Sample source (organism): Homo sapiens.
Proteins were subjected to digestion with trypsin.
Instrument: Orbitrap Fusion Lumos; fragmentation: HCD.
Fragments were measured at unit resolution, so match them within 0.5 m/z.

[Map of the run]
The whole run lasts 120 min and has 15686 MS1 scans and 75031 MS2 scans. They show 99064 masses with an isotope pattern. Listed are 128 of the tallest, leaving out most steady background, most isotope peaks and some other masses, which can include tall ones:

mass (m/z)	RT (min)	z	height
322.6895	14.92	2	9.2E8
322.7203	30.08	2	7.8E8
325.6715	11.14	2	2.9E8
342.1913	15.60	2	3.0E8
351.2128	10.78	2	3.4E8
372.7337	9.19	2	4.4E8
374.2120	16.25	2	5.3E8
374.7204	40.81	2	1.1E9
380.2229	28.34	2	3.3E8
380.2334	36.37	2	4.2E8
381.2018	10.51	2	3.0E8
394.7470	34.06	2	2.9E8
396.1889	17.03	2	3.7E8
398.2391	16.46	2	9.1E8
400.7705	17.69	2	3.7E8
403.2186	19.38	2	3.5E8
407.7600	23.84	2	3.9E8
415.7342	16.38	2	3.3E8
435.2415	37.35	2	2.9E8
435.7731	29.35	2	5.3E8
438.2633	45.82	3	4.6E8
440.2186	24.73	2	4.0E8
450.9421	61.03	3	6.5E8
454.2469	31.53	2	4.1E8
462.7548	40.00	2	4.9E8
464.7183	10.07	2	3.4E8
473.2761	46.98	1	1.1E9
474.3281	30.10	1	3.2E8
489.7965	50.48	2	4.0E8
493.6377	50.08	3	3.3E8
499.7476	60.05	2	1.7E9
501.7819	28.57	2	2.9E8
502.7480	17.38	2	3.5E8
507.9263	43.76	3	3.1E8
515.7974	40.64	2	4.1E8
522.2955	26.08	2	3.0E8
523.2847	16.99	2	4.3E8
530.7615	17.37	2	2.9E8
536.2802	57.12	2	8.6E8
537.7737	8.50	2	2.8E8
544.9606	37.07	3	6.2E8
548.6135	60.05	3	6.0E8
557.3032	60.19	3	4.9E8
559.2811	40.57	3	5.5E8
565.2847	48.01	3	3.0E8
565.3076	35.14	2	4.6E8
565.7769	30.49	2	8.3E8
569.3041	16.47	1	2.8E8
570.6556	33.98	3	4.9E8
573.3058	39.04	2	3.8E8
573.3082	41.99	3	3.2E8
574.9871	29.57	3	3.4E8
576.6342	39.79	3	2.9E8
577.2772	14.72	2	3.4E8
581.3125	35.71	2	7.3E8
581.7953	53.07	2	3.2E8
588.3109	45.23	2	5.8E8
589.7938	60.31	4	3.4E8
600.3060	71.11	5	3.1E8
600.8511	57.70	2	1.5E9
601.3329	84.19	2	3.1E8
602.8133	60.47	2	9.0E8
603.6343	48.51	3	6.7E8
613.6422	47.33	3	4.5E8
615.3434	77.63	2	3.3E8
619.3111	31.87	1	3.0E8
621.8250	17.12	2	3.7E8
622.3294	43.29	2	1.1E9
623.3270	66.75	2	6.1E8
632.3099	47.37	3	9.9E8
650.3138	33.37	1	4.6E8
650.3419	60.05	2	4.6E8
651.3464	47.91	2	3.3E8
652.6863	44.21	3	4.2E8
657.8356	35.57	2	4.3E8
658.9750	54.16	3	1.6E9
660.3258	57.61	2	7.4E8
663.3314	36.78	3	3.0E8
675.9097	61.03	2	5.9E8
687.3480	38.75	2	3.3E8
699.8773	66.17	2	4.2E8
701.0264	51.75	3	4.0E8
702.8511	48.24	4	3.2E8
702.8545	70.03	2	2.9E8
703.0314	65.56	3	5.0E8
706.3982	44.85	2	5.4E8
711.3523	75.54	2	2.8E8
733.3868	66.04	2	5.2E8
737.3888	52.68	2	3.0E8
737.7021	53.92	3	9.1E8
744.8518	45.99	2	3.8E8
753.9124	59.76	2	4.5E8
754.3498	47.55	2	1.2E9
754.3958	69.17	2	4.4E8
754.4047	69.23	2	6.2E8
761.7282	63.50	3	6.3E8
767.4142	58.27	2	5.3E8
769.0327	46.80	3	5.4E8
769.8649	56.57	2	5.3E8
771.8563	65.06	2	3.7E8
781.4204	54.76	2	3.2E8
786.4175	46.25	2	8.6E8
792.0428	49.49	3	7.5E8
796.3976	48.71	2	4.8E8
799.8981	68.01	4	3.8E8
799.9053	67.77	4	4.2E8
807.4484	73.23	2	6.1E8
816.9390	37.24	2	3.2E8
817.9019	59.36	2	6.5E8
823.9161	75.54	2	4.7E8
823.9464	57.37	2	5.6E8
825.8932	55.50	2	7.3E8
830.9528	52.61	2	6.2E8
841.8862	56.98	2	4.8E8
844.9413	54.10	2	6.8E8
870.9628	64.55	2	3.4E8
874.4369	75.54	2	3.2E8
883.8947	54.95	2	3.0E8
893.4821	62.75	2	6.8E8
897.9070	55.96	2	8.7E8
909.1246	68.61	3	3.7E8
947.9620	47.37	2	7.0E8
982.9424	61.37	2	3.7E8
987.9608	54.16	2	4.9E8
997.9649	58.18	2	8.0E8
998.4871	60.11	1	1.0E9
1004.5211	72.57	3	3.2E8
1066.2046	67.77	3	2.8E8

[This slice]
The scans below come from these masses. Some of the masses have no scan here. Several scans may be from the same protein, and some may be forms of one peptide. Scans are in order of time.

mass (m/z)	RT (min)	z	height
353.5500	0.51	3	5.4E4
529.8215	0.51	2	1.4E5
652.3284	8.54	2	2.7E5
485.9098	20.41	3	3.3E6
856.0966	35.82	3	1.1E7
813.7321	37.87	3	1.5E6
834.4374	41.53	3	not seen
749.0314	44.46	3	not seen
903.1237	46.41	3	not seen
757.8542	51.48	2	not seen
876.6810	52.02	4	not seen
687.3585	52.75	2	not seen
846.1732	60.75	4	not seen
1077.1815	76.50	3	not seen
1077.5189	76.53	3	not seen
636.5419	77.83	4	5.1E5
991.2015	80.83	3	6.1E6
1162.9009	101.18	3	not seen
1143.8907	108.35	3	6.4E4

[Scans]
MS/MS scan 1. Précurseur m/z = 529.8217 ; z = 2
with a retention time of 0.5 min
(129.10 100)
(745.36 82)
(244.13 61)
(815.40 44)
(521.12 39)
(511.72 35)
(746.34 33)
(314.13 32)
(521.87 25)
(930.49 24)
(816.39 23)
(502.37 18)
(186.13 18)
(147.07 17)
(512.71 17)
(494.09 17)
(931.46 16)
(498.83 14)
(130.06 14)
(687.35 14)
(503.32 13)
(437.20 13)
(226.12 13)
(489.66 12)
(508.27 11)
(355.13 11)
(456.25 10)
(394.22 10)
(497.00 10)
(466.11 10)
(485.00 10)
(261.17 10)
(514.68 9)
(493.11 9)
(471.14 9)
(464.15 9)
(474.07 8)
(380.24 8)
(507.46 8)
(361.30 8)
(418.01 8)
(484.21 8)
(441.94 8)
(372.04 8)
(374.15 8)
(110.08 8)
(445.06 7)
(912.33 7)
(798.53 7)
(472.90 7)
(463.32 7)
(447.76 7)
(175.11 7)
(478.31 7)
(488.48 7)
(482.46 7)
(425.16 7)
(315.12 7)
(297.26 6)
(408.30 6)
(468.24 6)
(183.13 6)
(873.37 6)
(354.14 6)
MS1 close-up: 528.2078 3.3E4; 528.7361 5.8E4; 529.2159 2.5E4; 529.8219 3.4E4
Sequence: KGKPYIQPK
Estimated confidence: 99%
Protein: Tropomodulin-4 (TMOD4, Q9NZQ9)
Assigned peaks:
mz,ion
147.07,y1
244.13,y2
372.04,y3
745.36,y6
873.37,y7
437.20,y7(2+)
930.49,y8
186.13,b2
314.13,b3
687.35,b6
815.40,b7
129.10,y1-18
226.12,y2-18
354.14,y3-18
355.13,y3-17
468.24,y4-17
297.26,b3-17
394.22,b4-17
798.53,b7-17
521.12,precursor-18(2+)
746.34,y6 iso1
816.39,b7 iso1
931.46,y8 iso1

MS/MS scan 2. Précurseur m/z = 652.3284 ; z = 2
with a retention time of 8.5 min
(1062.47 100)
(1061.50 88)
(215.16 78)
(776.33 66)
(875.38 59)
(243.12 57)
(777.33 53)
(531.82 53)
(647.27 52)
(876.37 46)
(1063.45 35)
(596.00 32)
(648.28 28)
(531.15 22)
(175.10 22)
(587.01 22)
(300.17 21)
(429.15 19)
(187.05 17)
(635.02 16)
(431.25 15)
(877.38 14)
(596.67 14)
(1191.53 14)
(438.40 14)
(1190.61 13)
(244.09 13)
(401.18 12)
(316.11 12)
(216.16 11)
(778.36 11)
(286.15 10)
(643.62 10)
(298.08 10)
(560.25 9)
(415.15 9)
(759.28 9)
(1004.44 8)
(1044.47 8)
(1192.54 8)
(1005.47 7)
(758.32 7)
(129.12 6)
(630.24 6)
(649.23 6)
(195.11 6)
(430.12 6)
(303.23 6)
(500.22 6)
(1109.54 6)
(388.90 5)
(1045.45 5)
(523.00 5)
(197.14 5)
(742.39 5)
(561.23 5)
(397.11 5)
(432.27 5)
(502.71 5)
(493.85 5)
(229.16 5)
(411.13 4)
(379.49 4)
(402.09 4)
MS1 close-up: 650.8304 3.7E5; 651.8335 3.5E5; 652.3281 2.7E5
Sequence: LEGEVESEQKR
Estimated confidence: 99%
Protein: Myosin-2 (MYH2, Q9UKX2) (or a close relative)
Assigned peaks:
mz,ion
175.10,y1
303.23,y2
431.25,y3
560.25,y4
647.27,y5
776.33,y6
388.90,y6(2+)
875.38,y7
438.40,y7(2+)
1004.44,y8
502.71,y8(2+)
1061.50,y9
531.15,y9(2+)
1190.61,y10
596.00,y10(2+)
243.12,b2
300.17,b3
429.15,b4
286.15,y2-17
630.24,y5-17
758.32,y6-18
759.28,y6-17
493.85,y8-18(2+)
1044.47,y9-17
411.13,b4-18
215.16,a2
401.18,a4
500.22,a5
643.62,precursor-18(2+)
430.12,b4 iso1
432.27,y3 iso1
648.28,y5 iso1
1045.45,y9-17 iso1

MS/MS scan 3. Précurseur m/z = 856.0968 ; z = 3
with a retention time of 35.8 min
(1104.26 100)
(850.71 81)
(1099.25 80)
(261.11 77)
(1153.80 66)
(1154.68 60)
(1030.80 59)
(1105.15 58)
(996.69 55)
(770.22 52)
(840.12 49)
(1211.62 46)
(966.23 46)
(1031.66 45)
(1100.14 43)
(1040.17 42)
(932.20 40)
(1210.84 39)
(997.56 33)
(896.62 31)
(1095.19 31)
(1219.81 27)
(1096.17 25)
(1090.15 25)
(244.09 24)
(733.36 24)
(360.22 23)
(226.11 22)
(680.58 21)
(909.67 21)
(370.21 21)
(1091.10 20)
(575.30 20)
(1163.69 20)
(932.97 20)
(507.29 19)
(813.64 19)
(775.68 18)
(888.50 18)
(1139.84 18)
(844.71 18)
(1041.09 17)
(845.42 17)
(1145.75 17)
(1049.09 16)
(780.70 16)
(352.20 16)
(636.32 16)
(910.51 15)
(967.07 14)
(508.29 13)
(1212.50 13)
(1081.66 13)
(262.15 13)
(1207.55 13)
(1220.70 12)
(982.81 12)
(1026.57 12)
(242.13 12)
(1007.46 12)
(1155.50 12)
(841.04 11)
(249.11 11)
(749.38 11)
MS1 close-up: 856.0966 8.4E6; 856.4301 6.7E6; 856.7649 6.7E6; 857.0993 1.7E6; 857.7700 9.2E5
Sequence: KLQHELEEAEERADIAESQVNK
Estimated confidence: 99%
Protein: Myosin-2 (MYH2, Q9UKX2) (or a close relative)
Assigned peaks:
mz,ion
261.11,y2
360.22,y3
575.30,y5
888.50,y8
680.58,y12(2+)
780.70,y14(2+)
909.67,y16(2+)
966.23,y17(2+)
1030.80,y18(2+)
1099.25,y19(2+)
733.36,y19(3+)
1219.81,y21(2+)
813.64,y21(3+)
242.13,b2
370.21,b3
507.29,b4
636.32,b5
749.38,b6
1007.46,b8
1207.55,b10
840.12,b14(2+)
896.62,b15(2+)
932.20,b16(2+)
996.69,b17(2+)
1040.17,b18(2+)
1104.26,b19(2+)
1153.80,b20(2+)
1210.84,b21(2+)
244.09,y2-17
1090.15,y19-18(2+)
352.20,b3-18
1095.19,b19-18(2+)

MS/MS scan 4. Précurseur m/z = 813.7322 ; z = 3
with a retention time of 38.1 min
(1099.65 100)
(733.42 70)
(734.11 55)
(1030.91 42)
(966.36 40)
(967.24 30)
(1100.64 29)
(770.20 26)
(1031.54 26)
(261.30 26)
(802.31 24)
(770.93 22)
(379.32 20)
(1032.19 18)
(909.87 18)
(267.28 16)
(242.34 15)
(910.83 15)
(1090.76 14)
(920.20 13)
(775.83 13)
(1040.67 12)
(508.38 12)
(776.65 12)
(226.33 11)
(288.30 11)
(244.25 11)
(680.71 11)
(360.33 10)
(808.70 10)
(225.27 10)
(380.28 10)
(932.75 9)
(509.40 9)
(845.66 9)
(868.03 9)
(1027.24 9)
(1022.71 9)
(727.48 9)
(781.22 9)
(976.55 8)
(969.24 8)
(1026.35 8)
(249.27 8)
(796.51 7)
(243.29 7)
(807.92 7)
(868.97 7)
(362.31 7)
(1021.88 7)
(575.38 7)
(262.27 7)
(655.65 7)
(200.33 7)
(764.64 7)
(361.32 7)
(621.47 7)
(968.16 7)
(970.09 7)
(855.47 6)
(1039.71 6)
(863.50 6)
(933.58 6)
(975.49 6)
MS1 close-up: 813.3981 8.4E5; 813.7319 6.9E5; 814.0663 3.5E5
Against scan 3, the neutral mass is about 127.09 Da lighter. Shared peaks include that scan's y2, y3, y17(2+), y18(2+) and y19(2+). Moved by the same mass, divided by the ion's charge: that scan's b17(2+) to 932.75 (b16(2+) here), b19(2+) to 1040.67 (b18(2+) here), y16(2+) to 845.66 (y15(2+) here).
Sequence: LQHELEEAEERADIAESQ[Deamidated]VNK
Estimated confidence: 70%
Protein: Myosin-2 (MYH2, Q9UKX2) (or a close relative), if the peptide is right
Assigned peaks:
mz,ion
261.30,y2
360.33,y3
781.22,y14(2+)
845.66,y15(2+)
966.36,y17(2+)
1030.91,y18(2+)
1099.65,y19(2+)
242.34,b2
379.32,b3
508.38,b4
621.47,b5
868.03,b15(2+)
932.75,b16(2+)
1040.67,b18(2+)
244.25,y2-17
225.27,b2-17
362.31,b3-17
733.42,b6-17 or y19(3+)
807.92,precursor-18(3+)

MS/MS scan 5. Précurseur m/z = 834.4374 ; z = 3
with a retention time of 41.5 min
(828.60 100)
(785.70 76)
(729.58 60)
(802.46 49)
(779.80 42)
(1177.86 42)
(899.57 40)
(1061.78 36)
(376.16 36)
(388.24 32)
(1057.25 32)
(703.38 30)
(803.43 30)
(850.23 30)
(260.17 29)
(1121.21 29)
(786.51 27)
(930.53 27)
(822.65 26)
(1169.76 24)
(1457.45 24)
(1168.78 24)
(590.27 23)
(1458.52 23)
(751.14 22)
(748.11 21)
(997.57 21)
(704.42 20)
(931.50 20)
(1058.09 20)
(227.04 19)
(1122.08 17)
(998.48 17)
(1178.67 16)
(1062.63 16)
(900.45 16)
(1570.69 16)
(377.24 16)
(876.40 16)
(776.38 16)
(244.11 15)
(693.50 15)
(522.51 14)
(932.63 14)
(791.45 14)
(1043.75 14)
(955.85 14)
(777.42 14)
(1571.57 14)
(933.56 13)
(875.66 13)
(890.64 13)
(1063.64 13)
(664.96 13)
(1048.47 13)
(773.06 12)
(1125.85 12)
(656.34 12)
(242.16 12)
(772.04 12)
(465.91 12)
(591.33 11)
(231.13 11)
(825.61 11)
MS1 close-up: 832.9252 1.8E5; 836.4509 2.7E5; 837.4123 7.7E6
Sequence: NEISEM[Oxidation]NRAIQRLQAEIDNIK
Estimated confidence: 60%
Protein: Keratin, type II cytoskeletal 7 (KRT7, P08729) (or a close relative), if the peptide is right
Assigned peaks:
mz,ion
260.17,y2
802.46,y7
930.53,y8
465.91,y8(2+)
244.11,b2
1177.86,b20(2+)
242.16,y2-18
825.61,y14-18(2+)
227.04,b2-17
522.51,y9(2+) or b9-18(2+)
828.60,precursor-18(3+)
803.43,y7 iso1
931.50,y8 iso1

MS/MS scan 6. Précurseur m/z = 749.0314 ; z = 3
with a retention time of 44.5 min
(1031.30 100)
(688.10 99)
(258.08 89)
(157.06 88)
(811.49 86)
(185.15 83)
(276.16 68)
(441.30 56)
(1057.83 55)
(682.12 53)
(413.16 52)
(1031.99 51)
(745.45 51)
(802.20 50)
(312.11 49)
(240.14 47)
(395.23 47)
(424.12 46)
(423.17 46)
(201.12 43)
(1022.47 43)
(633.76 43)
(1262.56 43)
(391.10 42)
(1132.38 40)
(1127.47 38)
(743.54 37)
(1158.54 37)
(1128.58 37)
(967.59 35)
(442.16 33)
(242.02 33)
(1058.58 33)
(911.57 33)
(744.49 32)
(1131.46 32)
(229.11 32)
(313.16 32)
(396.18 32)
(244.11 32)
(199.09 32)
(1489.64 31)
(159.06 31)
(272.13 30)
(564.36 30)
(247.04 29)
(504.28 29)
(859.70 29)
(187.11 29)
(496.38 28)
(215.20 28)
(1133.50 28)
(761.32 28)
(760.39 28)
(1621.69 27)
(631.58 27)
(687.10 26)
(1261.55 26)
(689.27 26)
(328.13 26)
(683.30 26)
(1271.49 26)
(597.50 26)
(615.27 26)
Sequence: no confident match

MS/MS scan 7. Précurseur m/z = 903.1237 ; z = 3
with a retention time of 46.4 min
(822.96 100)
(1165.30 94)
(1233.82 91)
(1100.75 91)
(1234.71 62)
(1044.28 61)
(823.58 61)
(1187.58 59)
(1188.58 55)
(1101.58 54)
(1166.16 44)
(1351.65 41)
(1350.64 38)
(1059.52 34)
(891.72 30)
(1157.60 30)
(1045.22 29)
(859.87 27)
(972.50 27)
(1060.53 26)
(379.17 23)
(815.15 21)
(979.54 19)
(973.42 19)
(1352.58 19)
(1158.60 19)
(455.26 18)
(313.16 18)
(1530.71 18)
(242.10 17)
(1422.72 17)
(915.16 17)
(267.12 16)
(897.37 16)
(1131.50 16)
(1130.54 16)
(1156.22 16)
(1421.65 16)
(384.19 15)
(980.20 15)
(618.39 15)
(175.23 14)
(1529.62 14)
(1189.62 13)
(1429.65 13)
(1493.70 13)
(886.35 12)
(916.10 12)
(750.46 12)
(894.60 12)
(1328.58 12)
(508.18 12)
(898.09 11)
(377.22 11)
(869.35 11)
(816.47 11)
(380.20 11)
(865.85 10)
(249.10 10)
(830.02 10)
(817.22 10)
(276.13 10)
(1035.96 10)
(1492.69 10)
Sequence: LQHELEEAEERADIAESQVNKLR
Estimated confidence: 45%
Alternative assignments: IQHELEEAEERADIAESQVNKLR (prob. 45%)
Protein: Myosin-2 (MYH2, Q9UKX2) (or a close relative)
Assigned peaks (top candidate):
mz,ion
175.23,y1
1157.60,y10
815.15,y14(2+)
915.16,y16(2+)
979.54,y17(2+)
1100.75,y19(2+)
1165.30,y20(2+)
1233.82,y21(2+)
822.96,y21(3+)
242.10,b2
379.17,b3
508.18,b4
1156.22,y20-18(2+)
823.58,b14-18(2+)
750.46,y13(2+) or b6
1044.28,y18(2+) or y9
897.37,precursor-18(3+)
1158.60,y10 iso1

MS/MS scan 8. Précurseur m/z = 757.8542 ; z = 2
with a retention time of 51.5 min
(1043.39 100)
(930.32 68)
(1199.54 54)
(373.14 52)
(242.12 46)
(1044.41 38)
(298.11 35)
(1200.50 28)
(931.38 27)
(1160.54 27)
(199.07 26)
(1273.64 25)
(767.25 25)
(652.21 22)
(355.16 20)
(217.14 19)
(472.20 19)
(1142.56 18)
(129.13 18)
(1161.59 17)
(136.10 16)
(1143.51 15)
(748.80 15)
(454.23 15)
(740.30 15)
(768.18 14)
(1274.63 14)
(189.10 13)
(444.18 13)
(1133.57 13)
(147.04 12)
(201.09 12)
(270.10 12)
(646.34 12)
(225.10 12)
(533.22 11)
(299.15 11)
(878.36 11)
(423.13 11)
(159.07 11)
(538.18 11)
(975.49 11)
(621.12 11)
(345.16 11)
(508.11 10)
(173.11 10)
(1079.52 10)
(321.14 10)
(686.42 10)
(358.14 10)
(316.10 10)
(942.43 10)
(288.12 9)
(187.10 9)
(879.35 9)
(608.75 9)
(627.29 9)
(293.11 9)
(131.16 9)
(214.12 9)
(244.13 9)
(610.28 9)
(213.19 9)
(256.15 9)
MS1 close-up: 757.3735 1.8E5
Sequence: DTVGVIYDNDFEK
Estimated confidence: 99%
Protein: Protein phosphatase 1 regulatory subunit 3A (PPP1R3A, Q16821)
Assigned peaks:
mz,ion
147.04,y1
423.13,y3
538.18,y4
652.21,y5
767.25,y6
930.32,y7
1043.39,y8
1142.56,y9
1199.54,y10
217.14,b2
316.10,b3
373.14,b4
472.20,b5
129.13,y1-18
199.07,b2-18
298.11,b3-18
355.16,b4-18
454.23,b5-18
189.10,a2
288.12,a3
345.16,a4
444.18,a5
748.80,precursor-18(2+)
136.10,Y immonium
768.18,y6 iso1
931.38,y7 iso1
1044.41,y8 iso1
1143.51,y9 iso1
1200.50,y10 iso1

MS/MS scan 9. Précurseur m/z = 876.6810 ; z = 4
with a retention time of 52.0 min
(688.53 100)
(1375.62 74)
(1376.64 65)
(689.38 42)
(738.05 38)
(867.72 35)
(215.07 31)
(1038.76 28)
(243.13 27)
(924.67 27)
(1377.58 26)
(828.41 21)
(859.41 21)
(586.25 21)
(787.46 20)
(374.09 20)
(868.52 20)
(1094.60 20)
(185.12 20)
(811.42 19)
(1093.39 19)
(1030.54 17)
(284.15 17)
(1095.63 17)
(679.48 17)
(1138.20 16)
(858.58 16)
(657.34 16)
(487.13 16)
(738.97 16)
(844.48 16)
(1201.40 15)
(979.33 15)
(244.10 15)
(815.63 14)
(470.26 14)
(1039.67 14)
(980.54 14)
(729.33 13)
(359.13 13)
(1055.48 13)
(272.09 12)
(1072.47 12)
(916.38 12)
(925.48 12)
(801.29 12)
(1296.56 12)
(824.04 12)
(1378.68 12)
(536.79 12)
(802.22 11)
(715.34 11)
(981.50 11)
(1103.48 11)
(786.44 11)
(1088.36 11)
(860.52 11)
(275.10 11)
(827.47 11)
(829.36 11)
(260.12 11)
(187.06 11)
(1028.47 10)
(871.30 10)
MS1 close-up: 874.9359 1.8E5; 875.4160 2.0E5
Sequence: IEPSSSQVAEGQTLDLNC[Carbamidomethyl]VVPGQSHAQVTWHK picked at isotope +1
Estimated confidence: 65%
Alternative assignments: IEPSSSQVAEGQTLDLN[Deamidated]C[Carbamidomethyl]VVPGQSHAQVTWHK (prob. 15%)
Protein: Basement membrane-specific heparan sulfate proteoglycan core protein (HSPG2, P98160)
Assigned peaks (top candidate):
mz,ion
284.15,y2
470.26,y3
1093.39,y9
1375.62,y12
688.53,y12(2+)
738.05,y13(2+)
787.46,y14(2+)
867.72,y15(2+)
924.67,y16(2+)
1038.76,y18(2+)
243.13,b2
729.33,b7
828.41,b8
1028.47,b10
1296.56,b13-18
215.07,a2
1055.48,b20-18(2+) or y29(3+)
829.36,b8 iso1
1376.64,y12 iso1

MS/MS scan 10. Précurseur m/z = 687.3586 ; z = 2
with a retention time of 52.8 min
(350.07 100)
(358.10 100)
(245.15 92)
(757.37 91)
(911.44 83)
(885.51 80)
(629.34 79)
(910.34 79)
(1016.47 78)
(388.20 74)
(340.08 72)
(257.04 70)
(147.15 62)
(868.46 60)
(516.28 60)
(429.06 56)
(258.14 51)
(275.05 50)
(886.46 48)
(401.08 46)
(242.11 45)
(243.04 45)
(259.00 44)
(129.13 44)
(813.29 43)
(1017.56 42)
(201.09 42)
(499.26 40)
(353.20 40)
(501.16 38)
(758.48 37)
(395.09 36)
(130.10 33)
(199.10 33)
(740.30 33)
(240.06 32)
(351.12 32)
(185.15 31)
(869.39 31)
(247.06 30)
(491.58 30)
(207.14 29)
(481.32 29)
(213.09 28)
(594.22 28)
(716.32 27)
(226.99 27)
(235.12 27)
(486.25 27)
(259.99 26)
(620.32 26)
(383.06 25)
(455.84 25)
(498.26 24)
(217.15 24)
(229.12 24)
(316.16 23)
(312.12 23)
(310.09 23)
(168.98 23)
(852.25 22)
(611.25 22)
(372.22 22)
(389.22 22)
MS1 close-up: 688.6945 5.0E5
Sequence: EDLMQQLQIQK
Estimated confidence: 99%
Protein: Protein phosphatase 1 regulatory subunit 3A (PPP1R3A, Q16821)
Assigned peaks:
mz,ion
147.15,y1
275.05,y2
388.20,y3
516.28,y4
629.34,y5
757.37,y6
885.51,y7
1016.47,y8
245.15,b2
358.10,b3
498.26,y4-18
226.99,b2-18
340.08,b3-18
217.15,a2
389.22,y3 iso1
758.48,y6 iso1
886.46,y7 iso1
1017.56,y8 iso1

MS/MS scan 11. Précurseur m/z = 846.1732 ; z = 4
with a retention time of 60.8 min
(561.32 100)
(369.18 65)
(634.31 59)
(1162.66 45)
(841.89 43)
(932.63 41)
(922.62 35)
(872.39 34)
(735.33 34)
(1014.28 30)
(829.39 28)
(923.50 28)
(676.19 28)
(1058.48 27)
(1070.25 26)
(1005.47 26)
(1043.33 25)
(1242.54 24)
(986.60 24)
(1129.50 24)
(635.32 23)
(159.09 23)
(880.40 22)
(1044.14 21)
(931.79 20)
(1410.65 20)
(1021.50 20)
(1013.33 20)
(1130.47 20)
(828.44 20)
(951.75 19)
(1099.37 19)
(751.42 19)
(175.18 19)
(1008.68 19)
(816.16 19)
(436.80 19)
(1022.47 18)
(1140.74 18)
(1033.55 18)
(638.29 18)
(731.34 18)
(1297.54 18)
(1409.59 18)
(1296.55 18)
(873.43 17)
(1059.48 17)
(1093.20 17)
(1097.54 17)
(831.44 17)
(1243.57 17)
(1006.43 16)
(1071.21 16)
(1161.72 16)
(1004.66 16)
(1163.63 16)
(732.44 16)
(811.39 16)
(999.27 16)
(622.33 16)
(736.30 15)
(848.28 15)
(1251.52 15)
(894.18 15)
Sequence: RPDPATIEGC[Carbamidomethyl]AQ[Deamidated]LKPNNYLLAWHTPFNEK
Estimated confidence: 55%
Alternative assignments: RPDPATIEGC[Carbamidomethyl]AQLKPNN[Deamidated]YLLAWHTPFNEK (prob. 20%); RPDPATIEGC[Carbamidomethyl]AQLKPN[Deamidated]NYLLAWHTPFNEK (prob. 10%); RPDPATIEGC[Carbamidomethyl]AQLKPNNYLLAWHTPFNEK picked at isotope +1 (prob. 5%)
Protein: Inactive ADP-ribosyltransferase ARH2 (ADPRHL1, Q8NDY3)
Assigned peaks (top candidate):
mz,ion
634.31,y5
735.33,y6
872.39,y7
436.80,y7(2+)
1058.48,y8
1129.50,y9
1242.54,y10
922.62,y15(2+)
986.60,y16(2+)
1043.33,y17(2+)
1251.52,y21(2+)
369.18,b3
638.29,b6
751.42,b7
880.40,b8
1097.54,b10
1297.54,b12
1410.65,b13
932.63,b17(2+)
1014.28,b18(2+)
1162.66,b21(2+)
841.89,precursor-18(4+)
159.09,W immonium
635.32,y5 iso1
736.30,y6 iso1
873.43,y7 iso1
1059.48,y8 iso1
1130.47,y9 iso1
1243.57,y10 iso1

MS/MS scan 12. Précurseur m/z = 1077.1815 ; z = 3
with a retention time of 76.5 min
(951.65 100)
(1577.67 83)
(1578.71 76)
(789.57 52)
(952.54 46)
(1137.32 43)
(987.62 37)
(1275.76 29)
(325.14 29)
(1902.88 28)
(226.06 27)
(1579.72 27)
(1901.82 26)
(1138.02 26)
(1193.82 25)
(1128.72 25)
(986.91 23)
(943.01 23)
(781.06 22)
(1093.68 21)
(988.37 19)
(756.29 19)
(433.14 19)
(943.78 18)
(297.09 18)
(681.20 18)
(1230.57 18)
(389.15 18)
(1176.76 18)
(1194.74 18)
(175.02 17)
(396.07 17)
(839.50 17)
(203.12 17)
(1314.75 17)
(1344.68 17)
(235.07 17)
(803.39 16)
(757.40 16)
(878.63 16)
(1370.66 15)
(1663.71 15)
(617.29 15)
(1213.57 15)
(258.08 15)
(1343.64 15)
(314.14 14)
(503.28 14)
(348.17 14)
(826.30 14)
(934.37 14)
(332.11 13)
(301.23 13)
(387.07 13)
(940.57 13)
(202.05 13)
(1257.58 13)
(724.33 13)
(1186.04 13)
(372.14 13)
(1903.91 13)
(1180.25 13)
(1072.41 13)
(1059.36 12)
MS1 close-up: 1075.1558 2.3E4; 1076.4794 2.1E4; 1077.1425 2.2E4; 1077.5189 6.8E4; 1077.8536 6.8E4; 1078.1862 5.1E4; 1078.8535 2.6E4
Sequence: AMDDTFYLSNVAPQVPHLNQNAWNNLEK
Estimated confidence: 99%
Protein: Endonuclease G, mitochondrial (ENDOG, Q14249)
Assigned peaks:
mz,ion
389.15,y3
503.28,y4
617.29,y5
803.39,y6
988.37,y8
1230.57,y10
1343.64,y11
1577.67,y13
789.57,y13(2+)
1901.82,y16
951.65,y16(2+)
986.91,y17(2+)
1093.68,y19(2+)
1137.32,y20(2+)
1193.82,y21(2+)
203.12,b2
433.14,b4
681.20,b6
1257.58,b11
258.08,y2-18
372.14,y3-17
826.30,b7-18
175.02,a2
1578.71,y13 iso1
1902.88,y16 iso1

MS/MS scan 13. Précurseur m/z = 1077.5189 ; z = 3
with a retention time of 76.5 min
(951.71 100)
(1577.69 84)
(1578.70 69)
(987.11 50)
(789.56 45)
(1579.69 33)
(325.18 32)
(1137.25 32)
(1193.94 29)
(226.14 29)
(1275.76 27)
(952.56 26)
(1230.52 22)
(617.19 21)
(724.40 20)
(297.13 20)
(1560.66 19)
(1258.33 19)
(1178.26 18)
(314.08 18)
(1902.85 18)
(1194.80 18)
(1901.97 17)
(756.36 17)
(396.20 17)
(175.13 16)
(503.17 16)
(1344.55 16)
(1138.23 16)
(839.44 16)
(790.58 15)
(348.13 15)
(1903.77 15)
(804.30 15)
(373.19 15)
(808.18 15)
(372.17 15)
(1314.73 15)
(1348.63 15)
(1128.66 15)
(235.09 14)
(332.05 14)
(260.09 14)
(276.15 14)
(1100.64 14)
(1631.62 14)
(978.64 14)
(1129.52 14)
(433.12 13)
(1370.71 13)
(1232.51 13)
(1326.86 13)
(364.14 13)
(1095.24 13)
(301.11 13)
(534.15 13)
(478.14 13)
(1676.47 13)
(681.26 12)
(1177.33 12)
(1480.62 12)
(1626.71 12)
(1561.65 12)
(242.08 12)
Sequence: AMDDTFYLSNVAPQVPHLNQNAWNNLEK picked at isotope +1
Estimated confidence: 85%
Protein: Endonuclease G, mitochondrial (ENDOG, Q14249)
Assigned peaks:
mz,ion
276.15,y2
503.17,y4
617.19,y5
1230.52,y10
1480.62,y12
1577.69,y13
789.56,y13(2+)
1901.97,y16
951.71,y16(2+)
987.11,y17(2+)
1137.25,y20(2+)
1193.94,y21(2+)
1348.63,y23(2+)
433.12,b4
534.15,b5
681.26,b6
372.17,y3-17
1560.66,y13-17
175.13,a2
1561.65,y13-17 iso1
1578.70,y13 iso1
1902.85,y16 iso1

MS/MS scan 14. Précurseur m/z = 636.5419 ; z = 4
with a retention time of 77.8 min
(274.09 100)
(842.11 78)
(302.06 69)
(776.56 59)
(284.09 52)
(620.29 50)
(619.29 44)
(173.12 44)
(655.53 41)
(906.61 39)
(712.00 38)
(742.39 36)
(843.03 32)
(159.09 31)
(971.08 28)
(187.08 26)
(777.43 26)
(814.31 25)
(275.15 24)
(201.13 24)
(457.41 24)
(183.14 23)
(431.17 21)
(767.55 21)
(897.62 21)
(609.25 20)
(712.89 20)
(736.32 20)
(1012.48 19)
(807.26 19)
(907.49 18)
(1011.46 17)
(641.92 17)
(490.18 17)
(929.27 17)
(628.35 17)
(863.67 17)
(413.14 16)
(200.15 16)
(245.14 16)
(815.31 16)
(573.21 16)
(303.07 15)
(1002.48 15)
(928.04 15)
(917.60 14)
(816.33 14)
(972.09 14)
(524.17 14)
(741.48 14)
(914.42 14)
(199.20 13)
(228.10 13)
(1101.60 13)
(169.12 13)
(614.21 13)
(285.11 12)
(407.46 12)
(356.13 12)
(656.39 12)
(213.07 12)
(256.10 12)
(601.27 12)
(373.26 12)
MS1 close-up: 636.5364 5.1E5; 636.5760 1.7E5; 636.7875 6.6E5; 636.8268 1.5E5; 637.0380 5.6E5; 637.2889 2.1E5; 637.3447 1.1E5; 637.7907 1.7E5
Sequence: DWEGDEEMELAHVEHYAELLK
Estimated confidence: 99%
Protein: Isoform 2 of Alanyl-tRNA editing protein Aarsd1 (AARSD1, Q9BTE6-2) (or a close relative)
Assigned peaks:
mz,ion
373.26,y3
573.21,y5
736.32,y6
1002.48,y8
1101.60,y9
620.29,y10(2+)
655.53,y11(2+)
712.00,y12(2+)
776.56,y13(2+)
842.11,y14(2+)
906.61,y15(2+)
971.08,y16(2+)
302.06,b2
431.17,b3
284.09,b2-18
413.14,b3-18
1012.48,b17-18(2+)
274.09,a2
159.09,W immonium

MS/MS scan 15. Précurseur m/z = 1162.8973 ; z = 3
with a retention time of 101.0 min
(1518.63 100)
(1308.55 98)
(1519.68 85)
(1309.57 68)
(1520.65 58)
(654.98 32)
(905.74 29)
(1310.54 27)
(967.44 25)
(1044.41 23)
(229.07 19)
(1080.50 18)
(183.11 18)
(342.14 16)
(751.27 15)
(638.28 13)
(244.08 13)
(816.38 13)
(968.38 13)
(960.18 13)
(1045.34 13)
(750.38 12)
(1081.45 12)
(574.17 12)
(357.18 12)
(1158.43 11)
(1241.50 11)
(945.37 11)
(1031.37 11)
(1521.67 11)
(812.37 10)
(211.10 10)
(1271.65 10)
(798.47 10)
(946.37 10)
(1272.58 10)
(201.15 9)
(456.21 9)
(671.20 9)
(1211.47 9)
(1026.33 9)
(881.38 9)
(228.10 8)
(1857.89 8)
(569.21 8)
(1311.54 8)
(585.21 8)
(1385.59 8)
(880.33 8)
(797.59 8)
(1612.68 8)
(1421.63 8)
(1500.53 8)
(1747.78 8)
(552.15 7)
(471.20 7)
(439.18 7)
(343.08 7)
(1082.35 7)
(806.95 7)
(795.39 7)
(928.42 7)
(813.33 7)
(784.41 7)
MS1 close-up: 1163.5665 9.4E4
Sequence: SNDKELEEVNLNNIQDIPIPMLSELC[Carbamidomethyl]EAMK
Estimated confidence: 99%
Protein: Tropomodulin-4 (TMOD4, Q9NZQ9)
Assigned peaks:
mz,ion
638.28,y5
751.27,y6
880.33,y7
967.44,y8
1080.50,y9
1211.47,y10
1308.55,y11
654.98,y11(2+)
1421.63,y12
1518.63,y13
574.17,b5
816.38,b7
945.37,b8
1044.41,b9
1158.43,b10
1385.59,b12
750.38,b13(2+)
1612.68,b14
806.95,b14(2+)
1857.89,y16-17
1026.33,b9-18
1271.65,b11 or y22(2+)
968.38,y8 iso1
1045.34,b9 iso1
1081.45,y9 iso1
1309.57,y11 iso1
1519.68,y13 iso1

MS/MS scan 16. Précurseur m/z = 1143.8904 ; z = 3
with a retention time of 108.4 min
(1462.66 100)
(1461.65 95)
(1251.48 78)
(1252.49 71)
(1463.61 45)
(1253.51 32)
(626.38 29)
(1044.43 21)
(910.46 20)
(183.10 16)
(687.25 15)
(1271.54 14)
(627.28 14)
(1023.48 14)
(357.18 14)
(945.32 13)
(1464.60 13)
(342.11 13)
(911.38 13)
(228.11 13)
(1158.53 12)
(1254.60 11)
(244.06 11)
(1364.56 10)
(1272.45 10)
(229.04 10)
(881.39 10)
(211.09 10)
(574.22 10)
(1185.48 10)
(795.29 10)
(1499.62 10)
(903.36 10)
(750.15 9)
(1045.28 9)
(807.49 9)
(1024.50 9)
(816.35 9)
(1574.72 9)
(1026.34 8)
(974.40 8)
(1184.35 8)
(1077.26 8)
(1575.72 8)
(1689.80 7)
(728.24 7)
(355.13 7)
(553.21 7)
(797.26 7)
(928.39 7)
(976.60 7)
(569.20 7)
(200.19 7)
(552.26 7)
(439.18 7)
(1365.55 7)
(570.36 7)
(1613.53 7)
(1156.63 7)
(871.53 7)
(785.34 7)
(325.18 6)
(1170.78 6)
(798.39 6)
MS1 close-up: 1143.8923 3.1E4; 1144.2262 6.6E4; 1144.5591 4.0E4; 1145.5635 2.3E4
Against scan 15, the neutral mass is about 57.02 Da lighter. Shared peaks include that scan's b5, b7, b8, b9, b10 and b13(2+). Moved by the same mass, divided by the ion's charge: that scan's y8 to 910.46, y11 to 1251.48, y11(2+) to 626.38, y12 to 1364.56, y13 to 1461.65.
Sequence: SNDKELEEVNLNNIQDIPIPMLSELCEAMK
Estimated confidence: 99%
Protein: Tropomodulin-4 (TMOD4, Q9NZQ9)
Assigned peaks:
mz,ion
910.46,y8
1251.48,y11
626.38,y11(2+)
1364.56,y12
1461.65,y13
1574.72,y14
1689.80,y15
574.22,b5
687.25,b6
816.35,b7
945.32,b8
1044.43,b9
1158.53,b10
1271.54,b11
1499.62,b13
750.15,b13(2+)
1026.34,b9-18
1023.48,y9 or y18(2+)
911.38,y8 iso1
1045.28,b9 iso1
1252.49,y11 iso1
1272.45,b11 iso1
1365.55,y12 iso1
1462.66,y13 iso1
1575.72,y14 iso1

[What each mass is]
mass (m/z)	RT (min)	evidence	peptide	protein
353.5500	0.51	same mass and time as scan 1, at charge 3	KGKPYIQPK	TMOD4
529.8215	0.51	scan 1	KGKPYIQPK	TMOD4
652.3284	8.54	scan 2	LEGEVESEQKR	MYH2 (or a close relative)
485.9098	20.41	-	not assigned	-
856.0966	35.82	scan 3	KLQHELEEAEERADIAESQVNK	MYH2 (or a close relative)
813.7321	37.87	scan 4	LQHELEEAEERADIAESQ[Deamidated]VNK (uncertain)	MYH2 (or a close relative), if the peptide is right
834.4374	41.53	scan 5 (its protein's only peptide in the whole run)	NEISEM[Oxidation]NRAIQRLQAEIDNIK (uncertain)	KRT7 (or a close relative), if the peptide is right (rests on one peptide)
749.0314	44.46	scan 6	not assigned	-
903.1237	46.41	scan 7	LQHELEEAEERADIAESQVNKLR (I or L uncertain)	MYH2 (or a close relative)
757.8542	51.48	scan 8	DTVGVIYDNDFEK	PPP1R3A
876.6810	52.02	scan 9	IEPSSSQVAEGQTLDLNC[Carbamidomethyl]VVPGQSHAQVTWHK picked at isotope +1 (modification uncertain)	HSPG2
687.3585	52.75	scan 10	EDLMQQLQIQK	PPP1R3A
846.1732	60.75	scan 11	RPDPATIEGC[Carbamidomethyl]AQ[Deamidated]LKPNNYLLAWHTPFNEK (modification uncertain)	ADPRHL1
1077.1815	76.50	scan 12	AMDDTFYLSNVAPQVPHLNQNAWNNLEK	ENDOG
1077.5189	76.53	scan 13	AMDDTFYLSNVAPQVPHLNQNAWNNLEK picked at isotope +1	ENDOG
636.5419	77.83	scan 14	DWEGDEEMELAHVEHYAELLK	AARSD1 (or a close relative)
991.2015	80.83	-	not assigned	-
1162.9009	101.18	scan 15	SNDKELEEVNLNNIQDIPIPMLSELC[Carbamidomethyl]EAMK	TMOD4
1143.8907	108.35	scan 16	SNDKELEEVNLNNIQDIPIPMLSELCEAMK	TMOD4

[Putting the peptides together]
- Scans 1, 15 and 16: 2 peptides of Tropomodulin-4 (TMOD4, Q9NZQ9). These scans cover residues 93-101 and 192-221 of its 345 residues.
- Scans 2, 3 and 7: 3 peptides of Myosin-2 (MYH2, Q9UKX2). These scans cover residues 1828-1838 and 1904-1927 of its 1941 residues. Each could also come from a close relative. Scan 4 may belong here too.
- Scans 8 and 10: 2 peptides of Protein phosphatase 1 regulatory subunit 3A (PPP1R3A, Q16821). These scans cover residues 117-127 and 791-803 of its 1122 residues.